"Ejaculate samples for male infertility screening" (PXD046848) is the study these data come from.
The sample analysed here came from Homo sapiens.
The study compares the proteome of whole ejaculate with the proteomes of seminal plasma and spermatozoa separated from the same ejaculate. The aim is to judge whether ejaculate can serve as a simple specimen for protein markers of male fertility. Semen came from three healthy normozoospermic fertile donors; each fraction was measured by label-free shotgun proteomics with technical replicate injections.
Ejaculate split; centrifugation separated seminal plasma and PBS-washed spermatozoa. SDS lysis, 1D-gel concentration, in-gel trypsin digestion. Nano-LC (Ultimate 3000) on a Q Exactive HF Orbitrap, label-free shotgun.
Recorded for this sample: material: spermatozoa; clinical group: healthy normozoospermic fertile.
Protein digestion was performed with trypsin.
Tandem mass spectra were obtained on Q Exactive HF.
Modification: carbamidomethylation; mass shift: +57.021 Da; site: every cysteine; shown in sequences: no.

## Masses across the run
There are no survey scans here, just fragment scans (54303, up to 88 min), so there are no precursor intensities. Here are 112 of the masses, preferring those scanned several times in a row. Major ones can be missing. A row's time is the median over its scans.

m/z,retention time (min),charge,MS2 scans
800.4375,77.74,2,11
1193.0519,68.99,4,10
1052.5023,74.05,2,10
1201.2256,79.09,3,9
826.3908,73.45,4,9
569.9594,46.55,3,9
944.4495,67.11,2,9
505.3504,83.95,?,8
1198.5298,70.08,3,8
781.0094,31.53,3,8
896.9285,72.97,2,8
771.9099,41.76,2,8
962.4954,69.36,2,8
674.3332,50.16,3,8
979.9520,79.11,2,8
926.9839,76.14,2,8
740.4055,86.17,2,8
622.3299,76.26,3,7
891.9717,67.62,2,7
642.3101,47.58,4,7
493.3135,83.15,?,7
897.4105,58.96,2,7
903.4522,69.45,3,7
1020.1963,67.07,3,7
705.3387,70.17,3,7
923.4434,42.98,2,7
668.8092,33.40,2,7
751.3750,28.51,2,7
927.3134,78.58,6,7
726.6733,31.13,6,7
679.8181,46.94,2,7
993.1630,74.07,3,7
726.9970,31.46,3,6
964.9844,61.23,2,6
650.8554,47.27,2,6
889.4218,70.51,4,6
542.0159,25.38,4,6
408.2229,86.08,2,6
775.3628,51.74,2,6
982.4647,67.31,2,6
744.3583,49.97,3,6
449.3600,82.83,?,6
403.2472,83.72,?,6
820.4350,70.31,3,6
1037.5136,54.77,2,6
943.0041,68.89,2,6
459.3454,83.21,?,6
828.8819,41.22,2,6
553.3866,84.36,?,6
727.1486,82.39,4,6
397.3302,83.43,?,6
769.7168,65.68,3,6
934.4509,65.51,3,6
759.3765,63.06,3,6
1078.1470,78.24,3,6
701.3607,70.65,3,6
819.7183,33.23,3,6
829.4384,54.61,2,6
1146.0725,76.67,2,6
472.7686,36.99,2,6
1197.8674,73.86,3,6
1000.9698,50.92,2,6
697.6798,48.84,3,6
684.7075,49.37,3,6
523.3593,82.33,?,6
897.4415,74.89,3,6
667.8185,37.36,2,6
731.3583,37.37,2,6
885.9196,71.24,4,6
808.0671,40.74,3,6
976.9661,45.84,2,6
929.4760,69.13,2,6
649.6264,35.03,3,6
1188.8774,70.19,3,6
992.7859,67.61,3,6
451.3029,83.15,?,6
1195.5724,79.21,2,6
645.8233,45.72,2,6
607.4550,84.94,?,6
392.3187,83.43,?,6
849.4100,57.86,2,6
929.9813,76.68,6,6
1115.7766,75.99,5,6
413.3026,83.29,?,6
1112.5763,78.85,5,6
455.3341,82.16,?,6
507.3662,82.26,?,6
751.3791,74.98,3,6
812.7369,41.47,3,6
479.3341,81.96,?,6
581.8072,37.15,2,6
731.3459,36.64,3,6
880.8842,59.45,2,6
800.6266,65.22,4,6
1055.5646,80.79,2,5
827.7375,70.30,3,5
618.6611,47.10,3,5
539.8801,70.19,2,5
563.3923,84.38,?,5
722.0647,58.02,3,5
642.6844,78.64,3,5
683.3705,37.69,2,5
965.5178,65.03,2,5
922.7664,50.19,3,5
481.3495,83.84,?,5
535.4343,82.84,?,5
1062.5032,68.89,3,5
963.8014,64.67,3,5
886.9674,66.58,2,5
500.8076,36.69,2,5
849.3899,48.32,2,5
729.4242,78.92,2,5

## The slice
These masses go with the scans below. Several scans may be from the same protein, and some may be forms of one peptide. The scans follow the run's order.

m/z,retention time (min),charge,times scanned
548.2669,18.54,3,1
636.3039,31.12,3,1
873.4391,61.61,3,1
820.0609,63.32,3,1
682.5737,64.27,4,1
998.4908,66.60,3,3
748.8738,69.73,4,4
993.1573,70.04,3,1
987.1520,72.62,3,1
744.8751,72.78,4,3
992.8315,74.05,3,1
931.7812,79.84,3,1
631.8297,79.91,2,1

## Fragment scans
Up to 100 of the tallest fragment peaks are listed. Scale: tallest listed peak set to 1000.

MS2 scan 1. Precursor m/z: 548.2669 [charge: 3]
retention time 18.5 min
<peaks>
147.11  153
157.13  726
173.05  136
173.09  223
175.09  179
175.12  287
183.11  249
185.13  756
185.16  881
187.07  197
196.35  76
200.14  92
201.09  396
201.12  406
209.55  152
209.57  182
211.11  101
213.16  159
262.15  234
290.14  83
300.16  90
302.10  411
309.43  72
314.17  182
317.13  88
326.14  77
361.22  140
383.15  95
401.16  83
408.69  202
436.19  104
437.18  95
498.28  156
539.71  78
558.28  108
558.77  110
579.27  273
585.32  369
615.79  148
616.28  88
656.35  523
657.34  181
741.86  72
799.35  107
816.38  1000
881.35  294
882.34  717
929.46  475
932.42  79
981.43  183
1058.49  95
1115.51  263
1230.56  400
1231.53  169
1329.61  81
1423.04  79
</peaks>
Leading candidate: IAEVDGEICASHVSR
Estimated probability: 0.99
Source protein: Ropporin-1B (ROPN1B, Q9BZX4)
Labelled peaks: 816.38 = y7, 185.13 = b2, 157.13 = a2, 656.35 = y6, 929.46 = y8, 302.10 = int DGE, 1230.56 = y11, 201.09 = int AE, 585.32 = y5, 175.12 = y1, 1115.51 = y10, 262.15 = y2, 173.09 = int AE-CO, 408.69 = y7²⁺, 187.07 = int GE, 314.17 = b3, 498.28 = y4, 615.79 = y11²⁺, 361.22 = y3, 173.05 = int DG, 558.28 = y10²⁺, 799.35 = y7-NH3, 1058.49 = b10, 300.16 = int AEV, 1329.61 = y12

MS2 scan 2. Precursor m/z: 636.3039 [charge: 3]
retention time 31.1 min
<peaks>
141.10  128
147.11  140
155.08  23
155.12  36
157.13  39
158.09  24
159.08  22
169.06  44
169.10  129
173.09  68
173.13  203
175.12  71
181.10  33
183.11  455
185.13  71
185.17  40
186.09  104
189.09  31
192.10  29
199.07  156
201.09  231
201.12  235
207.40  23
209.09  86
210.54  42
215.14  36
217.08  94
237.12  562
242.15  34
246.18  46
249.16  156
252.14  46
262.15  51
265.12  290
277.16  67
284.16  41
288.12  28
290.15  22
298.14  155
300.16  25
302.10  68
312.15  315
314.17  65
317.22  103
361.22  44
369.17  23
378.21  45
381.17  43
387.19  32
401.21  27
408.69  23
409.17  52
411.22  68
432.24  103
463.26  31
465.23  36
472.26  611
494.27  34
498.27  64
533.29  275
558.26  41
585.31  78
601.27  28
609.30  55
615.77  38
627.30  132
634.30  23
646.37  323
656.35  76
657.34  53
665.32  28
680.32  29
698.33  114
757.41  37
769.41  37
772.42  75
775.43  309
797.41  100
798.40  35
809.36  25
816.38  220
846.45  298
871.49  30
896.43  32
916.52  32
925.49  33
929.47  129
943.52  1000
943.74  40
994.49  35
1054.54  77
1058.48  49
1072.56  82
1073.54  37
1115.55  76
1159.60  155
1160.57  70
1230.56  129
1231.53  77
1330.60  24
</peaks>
Against scan 1, this peptide measures about 264.11 Da heavier. The peaks in common include that scan's y2, y3, y5, y6, y7, y7²⁺, y8 and y11.
Leading candidate: TYIAEVDGEICASHVSR
Estimated probability: 0.99
Source protein: Ropporin-1B (ROPN1B, Q9BZX4)
Labelled peaks: 237.12 = a2, 265.12 = b2, 816.38 = y7, 1230.56 = y11, 929.47 = y8, 585.31 = y5, 656.35 = y6, 1115.55 = y10, 175.12 = y1, 262.15 = y2, 1058.48 = y9, 378.21 = b3, 361.22 = y3, 558.26 = y10²⁺, 615.77 = y11²⁺, 465.23 = y8²⁺, 665.32 = y12²⁺, 158.09 = y1-NH3, 408.69 = y7²⁺

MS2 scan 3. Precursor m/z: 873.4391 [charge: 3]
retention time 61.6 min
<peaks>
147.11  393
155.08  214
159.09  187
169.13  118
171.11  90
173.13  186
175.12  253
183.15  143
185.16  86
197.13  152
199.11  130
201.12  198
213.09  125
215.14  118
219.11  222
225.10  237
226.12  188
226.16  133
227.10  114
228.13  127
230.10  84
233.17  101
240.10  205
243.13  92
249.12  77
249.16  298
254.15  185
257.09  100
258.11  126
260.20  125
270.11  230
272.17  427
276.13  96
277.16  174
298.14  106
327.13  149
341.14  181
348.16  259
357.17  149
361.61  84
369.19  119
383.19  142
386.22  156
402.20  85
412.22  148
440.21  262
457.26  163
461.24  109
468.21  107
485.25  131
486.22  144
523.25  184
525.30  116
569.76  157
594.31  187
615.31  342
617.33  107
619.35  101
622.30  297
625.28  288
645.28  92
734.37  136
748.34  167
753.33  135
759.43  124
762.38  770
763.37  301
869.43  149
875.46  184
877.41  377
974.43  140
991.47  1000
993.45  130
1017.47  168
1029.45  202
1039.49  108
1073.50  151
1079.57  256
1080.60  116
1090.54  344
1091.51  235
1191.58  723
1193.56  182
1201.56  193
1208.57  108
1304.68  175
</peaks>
Leading candidate: YIEQEVIGPDGLITVNDFTQNPR
Estimated probability: 0.99
Source protein: Ropporin-1B (ROPN1B, Q9BZX4)
Labelled peaks: 991.47 = y8, 762.38 = y6, 1191.58 = y10, 272.17 = y2, 877.41 = y7, 1090.54 = y9, 615.31 = y5, 249.16 = a2, 175.12 = y1, 270.11 = int GPD, 1201.56 = b11, 875.46 = b7, 1304.68 = y11, 277.16 = b2, 386.22 = y3, 1073.50 = y9-NH3, 486.22 = int EQEV, 974.43 = y8-NH3, 369.19 = y3-NH3, 645.28 = b5-H2O, 249.12 = y4-NH3²⁺

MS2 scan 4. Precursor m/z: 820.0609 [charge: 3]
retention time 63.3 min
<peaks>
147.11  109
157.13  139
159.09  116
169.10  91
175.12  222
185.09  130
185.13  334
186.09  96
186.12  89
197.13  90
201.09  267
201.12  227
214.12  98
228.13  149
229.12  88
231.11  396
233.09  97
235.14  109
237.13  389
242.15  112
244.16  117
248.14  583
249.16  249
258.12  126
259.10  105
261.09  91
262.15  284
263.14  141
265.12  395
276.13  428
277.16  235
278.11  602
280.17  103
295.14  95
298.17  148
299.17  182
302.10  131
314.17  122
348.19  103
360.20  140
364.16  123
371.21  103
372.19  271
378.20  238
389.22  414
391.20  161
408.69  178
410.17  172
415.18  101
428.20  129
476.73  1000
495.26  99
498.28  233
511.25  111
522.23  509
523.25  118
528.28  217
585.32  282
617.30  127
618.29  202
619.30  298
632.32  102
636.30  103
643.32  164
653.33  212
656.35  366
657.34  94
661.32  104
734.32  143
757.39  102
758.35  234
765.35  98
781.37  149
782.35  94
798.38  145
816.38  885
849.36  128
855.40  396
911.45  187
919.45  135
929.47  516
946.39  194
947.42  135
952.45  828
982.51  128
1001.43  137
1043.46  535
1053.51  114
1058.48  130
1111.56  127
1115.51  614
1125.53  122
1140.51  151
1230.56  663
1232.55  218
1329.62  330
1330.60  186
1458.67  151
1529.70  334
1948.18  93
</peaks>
Compared with scan 2, the neutral mass is about 551.27 Da heavier. The peaks in common include scan 2's y1, y2, y5, y6, y7, y7²⁺, y9 and y11. Shifted by that mass: that scan's b3 to 929.47 (b7 here).
Leading candidate: QFLYTYIAEVDGEICASHVSR
Estimated probability: 0.99
Source protein: Ropporin-1B (ROPN1B, Q9BZX4)
Labelled peaks: 816.38 = y7, 1230.56 = y11, 1115.51 = y10, 248.14 = a2, 929.47 = b7, 276.13 = b2, 389.22 = b3, 656.35 = y6, 1529.70 = b13, 1329.62 = y12, 262.15 = y2, 585.32 = y5, 372.19 = b3-NH3, 498.28 = y4, 175.12 = y1, 653.33 = b5, 911.45 = b7-H2O, 408.69 = y7²⁺, 1458.67 = y13, 798.38 = b6-H2O, 302.10 = int DGE, 1058.48 = y9, 982.51 = b8-H2O, 1111.56 = b9-H2O, 258.12 = b2-H2O, 314.17 = int IAE, 259.10 = b2-NH3, 636.30 = b5-NH3, 371.21 = b3-H2O, 348.19 = int YIA, 415.18 = int AEVD, 765.35 = y14²⁺

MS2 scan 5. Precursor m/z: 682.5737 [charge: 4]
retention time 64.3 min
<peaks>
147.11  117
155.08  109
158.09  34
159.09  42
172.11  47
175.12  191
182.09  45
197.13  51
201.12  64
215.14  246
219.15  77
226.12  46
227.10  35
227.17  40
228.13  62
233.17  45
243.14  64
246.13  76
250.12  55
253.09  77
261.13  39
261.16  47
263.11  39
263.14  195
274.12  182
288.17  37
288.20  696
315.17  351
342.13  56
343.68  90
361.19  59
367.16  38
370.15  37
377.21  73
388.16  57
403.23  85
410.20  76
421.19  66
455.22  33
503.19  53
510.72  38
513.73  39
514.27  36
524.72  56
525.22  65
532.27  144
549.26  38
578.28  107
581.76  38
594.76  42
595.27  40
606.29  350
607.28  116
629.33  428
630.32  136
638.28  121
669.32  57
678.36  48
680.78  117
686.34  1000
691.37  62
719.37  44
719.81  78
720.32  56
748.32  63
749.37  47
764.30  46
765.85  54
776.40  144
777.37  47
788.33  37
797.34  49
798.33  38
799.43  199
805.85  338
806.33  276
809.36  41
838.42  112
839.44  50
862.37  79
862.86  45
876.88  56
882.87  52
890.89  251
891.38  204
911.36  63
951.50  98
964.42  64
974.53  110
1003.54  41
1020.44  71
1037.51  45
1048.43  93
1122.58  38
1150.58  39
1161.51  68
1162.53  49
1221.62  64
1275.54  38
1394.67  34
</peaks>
Leading candidate: none found

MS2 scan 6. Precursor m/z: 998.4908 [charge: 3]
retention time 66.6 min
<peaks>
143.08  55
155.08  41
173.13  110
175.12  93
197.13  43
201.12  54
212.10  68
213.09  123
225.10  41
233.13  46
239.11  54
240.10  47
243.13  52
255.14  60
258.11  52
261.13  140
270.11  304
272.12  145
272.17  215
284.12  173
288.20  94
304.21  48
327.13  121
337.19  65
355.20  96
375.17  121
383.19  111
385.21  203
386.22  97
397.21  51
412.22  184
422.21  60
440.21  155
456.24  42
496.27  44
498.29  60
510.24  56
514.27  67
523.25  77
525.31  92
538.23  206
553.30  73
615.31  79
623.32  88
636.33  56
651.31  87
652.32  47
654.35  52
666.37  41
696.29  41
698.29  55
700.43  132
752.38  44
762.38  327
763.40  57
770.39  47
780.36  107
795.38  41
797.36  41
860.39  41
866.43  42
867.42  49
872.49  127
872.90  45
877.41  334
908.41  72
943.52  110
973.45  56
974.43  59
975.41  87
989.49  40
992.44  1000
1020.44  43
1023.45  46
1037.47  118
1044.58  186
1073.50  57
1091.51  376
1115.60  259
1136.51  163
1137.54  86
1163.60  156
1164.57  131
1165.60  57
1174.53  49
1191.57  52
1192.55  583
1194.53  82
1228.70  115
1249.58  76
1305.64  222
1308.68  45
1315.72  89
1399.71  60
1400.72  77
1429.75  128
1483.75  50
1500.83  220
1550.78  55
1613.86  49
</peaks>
Relative to scan 3, this peptide measures about 375.16 Da heavier. Recurring here: scan 3's y1, y2, y3, y5, y6 and y7.
Leading candidate: M[Oxidation]LNYIEQEVIGPDGLITVN[Deamidated]DFTQNPR
Estimated probability: 0.99
Source protein: Ropporin-1B (ROPN1B, Q9BZX4)
Labelled peaks: 992.44 = y8, 1192.55 = y10, 1091.51 = y9, 877.41 = y7, 762.38 = y6, 270.11 = int GPD, 1305.64 = y11, 272.17 = y2, 538.23 = b4, 1136.51 = b9, 261.13 = b2, 213.09 = int PD, 375.17 = b3, 327.13 = int GPDG, 1037.47 = b8, 173.13 = int TV-CO, 780.36 = b6, 386.22 = y3, 175.12 = y1, 623.32 = a5, 651.31 = b5, 975.41 = y8-NH3, 615.31 = y5, 1400.72 = y12-H2O, 908.41 = b7, 212.10 = int NP, 514.27 = y4, 255.14 = y2-NH3, 974.43 = y8-H2O, 1073.50 = y9-H2O, 510.24 = a4, 973.45 = b8-CH4SO, 201.12 = int TV, 258.11 = int EQ, 243.13 = int IE, 1174.53 = y10-H2O, 240.10 = int EQ-H2O, 233.13 = a2, 197.13 = b2-CH4SO, 1020.44 = b8-NH3, 860.39 = y7-NH3

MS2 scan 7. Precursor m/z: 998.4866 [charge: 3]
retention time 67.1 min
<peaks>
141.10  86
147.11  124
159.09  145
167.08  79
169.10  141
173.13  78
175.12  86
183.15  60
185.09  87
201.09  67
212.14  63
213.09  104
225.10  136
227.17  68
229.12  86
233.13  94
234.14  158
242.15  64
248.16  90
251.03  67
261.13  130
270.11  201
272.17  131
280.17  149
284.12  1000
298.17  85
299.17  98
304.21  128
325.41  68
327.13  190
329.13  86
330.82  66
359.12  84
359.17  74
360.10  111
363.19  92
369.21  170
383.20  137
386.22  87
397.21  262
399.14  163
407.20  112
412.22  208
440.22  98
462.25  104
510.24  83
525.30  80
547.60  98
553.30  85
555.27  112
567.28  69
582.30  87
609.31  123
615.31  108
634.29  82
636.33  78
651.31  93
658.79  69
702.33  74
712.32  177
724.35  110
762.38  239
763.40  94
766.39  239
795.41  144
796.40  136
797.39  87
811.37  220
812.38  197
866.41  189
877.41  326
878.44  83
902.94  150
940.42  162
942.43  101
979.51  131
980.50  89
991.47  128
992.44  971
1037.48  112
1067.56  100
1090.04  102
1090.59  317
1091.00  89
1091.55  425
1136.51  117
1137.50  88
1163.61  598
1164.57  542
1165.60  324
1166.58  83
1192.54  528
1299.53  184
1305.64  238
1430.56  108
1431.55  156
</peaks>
The same precursor as scan 6. Recurring here: scan 6's y2, y3, y5, y6, y7, y8, y10 and y11.
Leading candidate: M[Oxidation]LNYIEQEVIGPDGLITVN[Deamidated]DFTQNPR
Estimated probability: 0.98
Source protein: Ropporin-1B (ROPN1B, Q9BZX4)
Labelled peaks: 992.44 = y8, 1192.54 = y10, 877.41 = y7, 762.38 = y6, 1305.64 = y11, 270.11 = int GPD, 327.13 = int GPDG, 272.17 = y2, 261.13 = b2, 1136.51 = b9, 1037.48 = b8, 615.31 = y5, 233.13 = a2, 651.31 = b5, 386.22 = y3, 175.12 = y1, 634.29 = b5-NH3

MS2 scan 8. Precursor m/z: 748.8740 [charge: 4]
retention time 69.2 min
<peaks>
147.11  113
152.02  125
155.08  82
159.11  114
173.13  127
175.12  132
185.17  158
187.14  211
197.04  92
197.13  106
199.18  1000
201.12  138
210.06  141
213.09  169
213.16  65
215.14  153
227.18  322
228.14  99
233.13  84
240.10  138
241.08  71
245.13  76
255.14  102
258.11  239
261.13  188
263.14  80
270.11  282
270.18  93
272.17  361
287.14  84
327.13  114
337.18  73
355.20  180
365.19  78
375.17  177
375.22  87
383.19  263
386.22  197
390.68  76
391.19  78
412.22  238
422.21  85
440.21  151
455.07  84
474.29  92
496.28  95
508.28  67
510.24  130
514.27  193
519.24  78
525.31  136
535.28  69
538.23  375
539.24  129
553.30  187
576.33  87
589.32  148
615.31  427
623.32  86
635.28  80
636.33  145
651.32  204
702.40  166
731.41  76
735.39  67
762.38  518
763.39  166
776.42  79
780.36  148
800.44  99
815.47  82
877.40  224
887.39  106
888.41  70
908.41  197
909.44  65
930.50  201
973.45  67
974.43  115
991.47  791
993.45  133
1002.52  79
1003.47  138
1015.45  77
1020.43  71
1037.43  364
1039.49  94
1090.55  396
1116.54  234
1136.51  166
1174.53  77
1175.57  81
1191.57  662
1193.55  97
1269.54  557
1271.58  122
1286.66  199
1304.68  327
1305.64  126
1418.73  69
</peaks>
Against scan 7, the neutral mass is about 0.97 Da lighter. The peaks in common include that scan's b2, b9, y1, y2, y3, y5, y6 and y7. Shifted by that mass: scan 7's y8 to 991.47, y10 to 1191.57, y11 to 1304.68.
Leading candidate: M[Oxidation]LNYIEQEVIGPDGLITVNDFTQNPR
Estimated probability: 0.99
Source protein: Ropporin-1B (ROPN1B, Q9BZX4)
Labelled peaks: 991.47 = y8, 1191.57 = y10, 762.38 = y6, 615.31 = y5, 538.23 = b4, 272.17 = y2, 1304.68 = y11, 270.11 = int GPD, 383.19 = int IGPD, 877.40 = y7, 651.32 = b5, 1286.66 = y11-H2O, 386.22 = y3, 908.41 = b7, 514.27 = y4, 261.13 = b2, 375.17 = b3, 1136.51 = b9, 780.36 = b6, 175.12 = y1, 510.24 = a4, 974.43 = y8-NH3, 327.13 = int GPDG, 197.13 = b2-CH4SO, 255.14 = y2-NH3, 496.28 = int PDGLI, 623.32 = a5, 233.13 = a2, 1174.53 = y10-NH3, 1020.43 = b8-NH3, 973.45 = y8-H2O

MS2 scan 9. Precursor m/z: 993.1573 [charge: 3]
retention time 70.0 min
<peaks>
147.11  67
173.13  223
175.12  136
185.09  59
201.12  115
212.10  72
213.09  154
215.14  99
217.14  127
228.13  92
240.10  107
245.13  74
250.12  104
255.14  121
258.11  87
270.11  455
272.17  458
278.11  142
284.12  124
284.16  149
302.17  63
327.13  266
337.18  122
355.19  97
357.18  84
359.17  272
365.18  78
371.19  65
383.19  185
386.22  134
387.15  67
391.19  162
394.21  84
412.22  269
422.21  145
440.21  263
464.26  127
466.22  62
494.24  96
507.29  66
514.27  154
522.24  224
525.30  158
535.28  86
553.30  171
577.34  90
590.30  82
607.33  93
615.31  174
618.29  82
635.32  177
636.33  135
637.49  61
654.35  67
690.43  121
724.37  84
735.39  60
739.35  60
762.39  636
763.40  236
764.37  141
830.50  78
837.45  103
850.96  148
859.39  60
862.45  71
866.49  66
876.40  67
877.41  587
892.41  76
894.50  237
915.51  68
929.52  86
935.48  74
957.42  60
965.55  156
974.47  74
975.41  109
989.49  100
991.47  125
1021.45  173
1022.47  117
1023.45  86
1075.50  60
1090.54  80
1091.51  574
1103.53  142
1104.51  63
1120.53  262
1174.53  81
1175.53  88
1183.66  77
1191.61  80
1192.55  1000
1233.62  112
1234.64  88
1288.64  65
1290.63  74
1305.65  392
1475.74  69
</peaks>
Relative to scan 7, this peptide measures about 15.99 Da lighter. Recurring here: that scan's y1, y2, y3, y5, y6, y7, y10 and y11. Moved by the same mass: that scan's b5 to 635.32, b9 to 1120.53.
Leading candidate: MLNYIEQEVIGPDGLITVN[Deamidated]DFTQNPR
Estimated probability: 0.95
Source protein: Ropporin-1B (ROPN1B, Q9BZX4)
Labelled peaks: 1192.55 = y10, 762.39 = y6, 877.41 = y7, 1091.51 = y9, 272.17 = y2, 270.11 = int GPD, 1305.65 = y11, 359.17 = b3, 327.13 = int GPDG, 1120.53 = b9, 522.24 = b4, 173.13 = int TV-CO, 383.19 = int IGPD, 635.32 = b5, 615.31 = y5, 1021.45 = b8, 391.19 = int LNY, 213.09 = int PD, 514.27 = y4, 1103.53 = b9-NH3, 278.11 = int NY, 764.37 = b6, 175.12 = y1, 386.22 = y3, 217.14 = a2, 255.14 = y2-NH3, 201.12 = int TV, 1233.62 = b10, 975.41 = y8-NH3, 240.10 = int EQ-H2O, 250.12 = int NY-CO, 215.14 = int IT, 494.24 = a4, 228.13 = int LN, 1175.53 = y10-NH3, 258.11 = int EQ, 357.18 = int QEV, 618.29 = b5-NH3, 1174.53 = y10-H2O, 892.41 = b7, 1290.63 = b11, 245.13 = b2, 212.10 = int NP, 1475.74 = y13, 387.15 = int EQE, 371.19 = int IEQ, 859.39 = y7-H2O, 185.09 = int PD-CO

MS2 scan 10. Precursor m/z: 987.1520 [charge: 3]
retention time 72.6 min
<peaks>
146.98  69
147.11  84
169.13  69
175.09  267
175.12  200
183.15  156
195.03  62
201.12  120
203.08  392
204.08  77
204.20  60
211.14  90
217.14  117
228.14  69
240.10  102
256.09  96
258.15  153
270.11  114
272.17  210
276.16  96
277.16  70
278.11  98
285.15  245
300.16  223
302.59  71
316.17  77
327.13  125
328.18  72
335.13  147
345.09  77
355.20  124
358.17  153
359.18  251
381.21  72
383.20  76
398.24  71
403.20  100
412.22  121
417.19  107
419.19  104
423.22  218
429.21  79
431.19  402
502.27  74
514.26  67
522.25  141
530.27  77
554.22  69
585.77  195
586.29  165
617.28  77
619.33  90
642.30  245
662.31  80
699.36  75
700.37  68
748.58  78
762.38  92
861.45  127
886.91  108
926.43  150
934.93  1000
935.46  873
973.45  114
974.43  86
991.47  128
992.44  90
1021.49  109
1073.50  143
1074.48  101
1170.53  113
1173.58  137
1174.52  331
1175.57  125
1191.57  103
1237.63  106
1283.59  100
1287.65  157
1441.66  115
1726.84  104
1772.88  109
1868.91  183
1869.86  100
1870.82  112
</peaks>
Leading candidate: no reliable match

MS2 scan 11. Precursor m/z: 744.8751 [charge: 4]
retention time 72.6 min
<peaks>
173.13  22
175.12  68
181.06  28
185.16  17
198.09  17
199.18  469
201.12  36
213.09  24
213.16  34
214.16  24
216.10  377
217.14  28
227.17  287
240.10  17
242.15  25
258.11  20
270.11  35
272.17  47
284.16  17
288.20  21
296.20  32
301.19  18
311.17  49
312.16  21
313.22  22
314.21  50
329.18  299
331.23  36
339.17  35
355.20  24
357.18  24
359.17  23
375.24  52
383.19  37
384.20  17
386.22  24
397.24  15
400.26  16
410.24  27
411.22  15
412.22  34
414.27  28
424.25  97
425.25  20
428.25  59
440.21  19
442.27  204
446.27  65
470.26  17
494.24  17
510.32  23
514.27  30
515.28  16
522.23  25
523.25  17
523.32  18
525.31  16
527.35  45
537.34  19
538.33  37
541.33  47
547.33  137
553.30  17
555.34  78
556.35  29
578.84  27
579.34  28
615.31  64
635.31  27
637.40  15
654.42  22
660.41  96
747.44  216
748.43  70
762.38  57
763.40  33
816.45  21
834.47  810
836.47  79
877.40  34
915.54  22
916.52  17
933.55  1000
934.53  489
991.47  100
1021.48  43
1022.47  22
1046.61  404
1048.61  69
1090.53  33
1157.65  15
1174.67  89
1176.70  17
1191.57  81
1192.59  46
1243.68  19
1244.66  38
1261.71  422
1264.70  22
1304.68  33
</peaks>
Against scan 9, this peptide measures about 0.98 Da lighter. Recurring here: scan 9's b5, y1, y2, y3, y4, y5, y6 and y7. Shifted by that mass: scan 9's y9 to 1090.53, y10 to 1191.57, y11 to 1304.68.
Leading candidate: MLNYIEQEVIGPDGLITVNDFTQNPR
Estimated probability: 0.90
Source protein: Ropporin-1B (ROPN1B, Q9BZX4)
Labelled peaks: 991.47 = y8, 1191.57 = y10, 175.12 = y1, 615.31 = y5, 762.38 = y6, 272.17 = y2, 1021.48 = b8, 877.40 = y7, 1090.53 = y9, 1304.68 = y11, 514.27 = y4, 217.14 = a2, 635.31 = b5, 522.23 = b4, 386.22 = y3, 359.17 = b3
Further peaks fit a co-eluting peptide: LISQIVSSITASLR, 2+, precursor 744.44. Ions: 227.17 = b2, 288.20 = y2, 314.21 = b3, 446.27 = y4, 555.34 = b5, 1046.61 = y10, 1174.67 = y11

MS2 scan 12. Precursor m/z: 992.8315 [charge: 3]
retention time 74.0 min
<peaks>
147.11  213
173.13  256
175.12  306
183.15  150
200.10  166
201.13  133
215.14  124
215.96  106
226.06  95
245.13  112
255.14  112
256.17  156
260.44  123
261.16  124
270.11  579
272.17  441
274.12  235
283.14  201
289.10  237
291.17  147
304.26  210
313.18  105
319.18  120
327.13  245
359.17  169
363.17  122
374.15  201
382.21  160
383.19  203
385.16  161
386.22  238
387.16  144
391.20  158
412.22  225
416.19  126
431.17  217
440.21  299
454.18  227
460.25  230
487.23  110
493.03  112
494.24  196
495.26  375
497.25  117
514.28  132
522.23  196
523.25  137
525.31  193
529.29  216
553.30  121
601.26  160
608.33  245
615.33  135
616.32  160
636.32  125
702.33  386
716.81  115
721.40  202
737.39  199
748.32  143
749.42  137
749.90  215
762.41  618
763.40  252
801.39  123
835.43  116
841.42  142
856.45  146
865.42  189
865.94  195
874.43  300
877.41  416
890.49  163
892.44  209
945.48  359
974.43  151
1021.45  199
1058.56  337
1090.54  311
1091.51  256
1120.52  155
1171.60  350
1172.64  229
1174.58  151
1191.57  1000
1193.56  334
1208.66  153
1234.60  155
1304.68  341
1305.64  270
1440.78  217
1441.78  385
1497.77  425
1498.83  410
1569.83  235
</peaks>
The same neutral mass as scan 11, in a different charge state. Shared peaks include scan 11's b4, y1, y2, y3, y7, y9, y10 and y11.
Leading candidate: MLNYIEQEVIGPDGLITVNDFTQNPR
Estimated probability: 0.99
Source protein: Ropporin-1B (ROPN1B, Q9BZX4)
Labelled peaks: 1191.57 = y10, 270.11 = int GPD, 272.17 = y2, 877.41 = y7, 1171.60 = y21²⁺, 1304.68 = y11, 1090.54 = y9, 175.12 = y1, 874.43 = b7-H2O, 327.13 = int GPDG, 386.22 = y3, 892.44 = b7, 1021.45 = b8, 522.23 = b4, 494.24 = a4, 359.17 = b3, 1120.52 = b9, 974.43 = y8-NH3, 615.33 = y5, 514.28 = y4, 497.25 = y4-NH3, 245.13 = b2, 255.14 = y2-NH3, 487.23 = y8-H2O²⁺

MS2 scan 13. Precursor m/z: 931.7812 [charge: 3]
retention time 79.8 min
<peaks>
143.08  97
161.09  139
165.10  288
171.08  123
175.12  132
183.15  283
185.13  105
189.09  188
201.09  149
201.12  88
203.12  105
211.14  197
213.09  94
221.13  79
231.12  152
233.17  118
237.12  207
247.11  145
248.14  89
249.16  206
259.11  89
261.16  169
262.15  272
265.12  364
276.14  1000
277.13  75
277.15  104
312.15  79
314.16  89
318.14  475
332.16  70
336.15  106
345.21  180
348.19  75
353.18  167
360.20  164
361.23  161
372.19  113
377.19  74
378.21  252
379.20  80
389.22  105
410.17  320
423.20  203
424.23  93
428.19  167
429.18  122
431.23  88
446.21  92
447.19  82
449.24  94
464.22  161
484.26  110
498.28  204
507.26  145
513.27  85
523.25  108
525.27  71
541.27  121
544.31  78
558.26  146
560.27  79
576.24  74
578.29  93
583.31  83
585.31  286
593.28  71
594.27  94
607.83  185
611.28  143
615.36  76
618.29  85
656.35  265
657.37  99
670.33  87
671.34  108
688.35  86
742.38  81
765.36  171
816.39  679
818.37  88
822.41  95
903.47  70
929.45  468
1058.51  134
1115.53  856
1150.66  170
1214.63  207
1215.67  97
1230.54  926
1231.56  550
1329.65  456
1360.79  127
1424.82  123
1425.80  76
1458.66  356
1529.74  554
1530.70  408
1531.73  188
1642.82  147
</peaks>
Against scan 4, the neutral mass is about 335.16 Da heavier. Shared peaks include that scan's y4, y5, y6, y7, y9, y11, y13 and y14²⁺. Shifted by that mass: that scan's b2 to 611.28 (b5 here).
Leading candidate: STFQFLYTYIAEVDGEICASHVSR
Estimated probability: 0.99
Source protein: Ropporin-1B (ROPN1B, Q9BZX4)
Labelled peaks: 1230.54 = y11, 1115.53 = y10, 816.39 = y7, 318.14 = b3-H2O, 929.45 = y8, 1458.66 = y13, 585.31 = y5, 262.15 = y2, 656.35 = y6, 498.28 = y4, 189.09 = b2, 765.36 = y14²⁺, 361.23 = y3, 464.22 = b4, 558.26 = y10²⁺, 611.28 = b5, 161.09 = a2, 1058.51 = y9, 175.12 = y1, 171.08 = b2-H2O, 336.15 = b3, 389.22 = int QFL, 449.24 = int TYIA, 424.23 = int FLY, 446.21 = b4-H2O, 447.19 = b4-NH3, 348.19 = int YIA, 593.28 = b5-H2O

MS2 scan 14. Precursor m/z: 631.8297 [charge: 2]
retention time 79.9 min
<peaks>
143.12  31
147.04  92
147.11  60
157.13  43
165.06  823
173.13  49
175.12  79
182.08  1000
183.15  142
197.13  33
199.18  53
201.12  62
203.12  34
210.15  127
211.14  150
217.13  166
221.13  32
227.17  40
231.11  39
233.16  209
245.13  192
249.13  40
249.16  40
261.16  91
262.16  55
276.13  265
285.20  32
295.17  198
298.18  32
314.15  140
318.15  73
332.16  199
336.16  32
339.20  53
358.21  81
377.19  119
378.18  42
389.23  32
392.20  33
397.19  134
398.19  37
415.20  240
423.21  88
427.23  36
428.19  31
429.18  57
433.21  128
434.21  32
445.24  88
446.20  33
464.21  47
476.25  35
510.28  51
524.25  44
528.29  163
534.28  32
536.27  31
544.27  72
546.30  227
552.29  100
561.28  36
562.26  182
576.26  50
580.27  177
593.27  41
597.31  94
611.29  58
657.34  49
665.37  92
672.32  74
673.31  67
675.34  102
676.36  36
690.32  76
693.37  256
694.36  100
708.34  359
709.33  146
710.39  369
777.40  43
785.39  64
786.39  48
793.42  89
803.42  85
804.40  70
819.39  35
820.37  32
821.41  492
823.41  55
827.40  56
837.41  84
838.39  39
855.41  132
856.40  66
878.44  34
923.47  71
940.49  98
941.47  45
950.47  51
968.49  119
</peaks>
Leading candidate: IPFSTFQFLY
Estimated probability: 0.99
Source protein: Ropporin-1B (ROPN1B, Q9BZX4) (or a close relative)
Labelled peaks: 182.08 = y1, 821.41 = b7, 708.34 = int PFSTFQ, 693.37 = b6, 546.30 = b5, 332.16 = int PFS, 295.17 = y2, 580.27 = int PFSTF, 528.29 = b5-H2O, 211.14 = b2, 183.15 = a2, 314.15 = int PFS-H2O, 433.21 = int PFST, 377.19 = int TFQ, 968.49 = b8, 675.34 = b6-H2O, 552.29 = y4-H2O, 665.37 = a6, 445.24 = b4, 803.42 = b7-H2O, 358.21 = b3, 318.15 = int FST-H2O, 804.40 = b7-NH3, 950.47 = b8-H2O, 524.25 = int TFQF, 427.23 = b4-H2O, 336.16 = int FST

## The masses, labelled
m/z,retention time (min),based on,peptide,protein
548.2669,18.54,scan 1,IAEVDGEICASHVSR,ROPN1B
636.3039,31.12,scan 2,TYIAEVDGEICASHVSR,ROPN1B
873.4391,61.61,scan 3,YIEQEVIGPDGLITVNDFTQNPR,ROPN1B
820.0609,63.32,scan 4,QFLYTYIAEVDGEICASHVSR,ROPN1B
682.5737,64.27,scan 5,not assigned,-
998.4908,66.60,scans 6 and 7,M[Oxidation]LNYIEQEVIGPDGLITVN[Deamidated]DFTQNPR,ROPN1B
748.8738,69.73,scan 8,M[Oxidation]LNYIEQEVIGPDGLITVNDFTQNPR,ROPN1B
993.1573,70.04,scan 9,MLNYIEQEVIGPDGLITVN[Deamidated]DFTQNPR,ROPN1B
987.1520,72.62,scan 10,not assigned,-
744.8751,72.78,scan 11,MLNYIEQEVIGPDGLITVNDFTQNPR,ROPN1B
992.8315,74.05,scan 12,MLNYIEQEVIGPDGLITVNDFTQNPR,ROPN1B
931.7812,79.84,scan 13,STFQFLYTYIAEVDGEICASHVSR,ROPN1B
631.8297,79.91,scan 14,IPFSTFQFLY,ROPN1B (or a close relative)

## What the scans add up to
- Scans 1, 2, 3, 4, 6, 7, 8, 9, 11, 12, 13 and 14: 7 peptides of Ropporin-1B (ROPN1B, Q9BZX4). These scans cover residues 156-208 of its 212 residues. 1 of the peptides could also come from a close relative.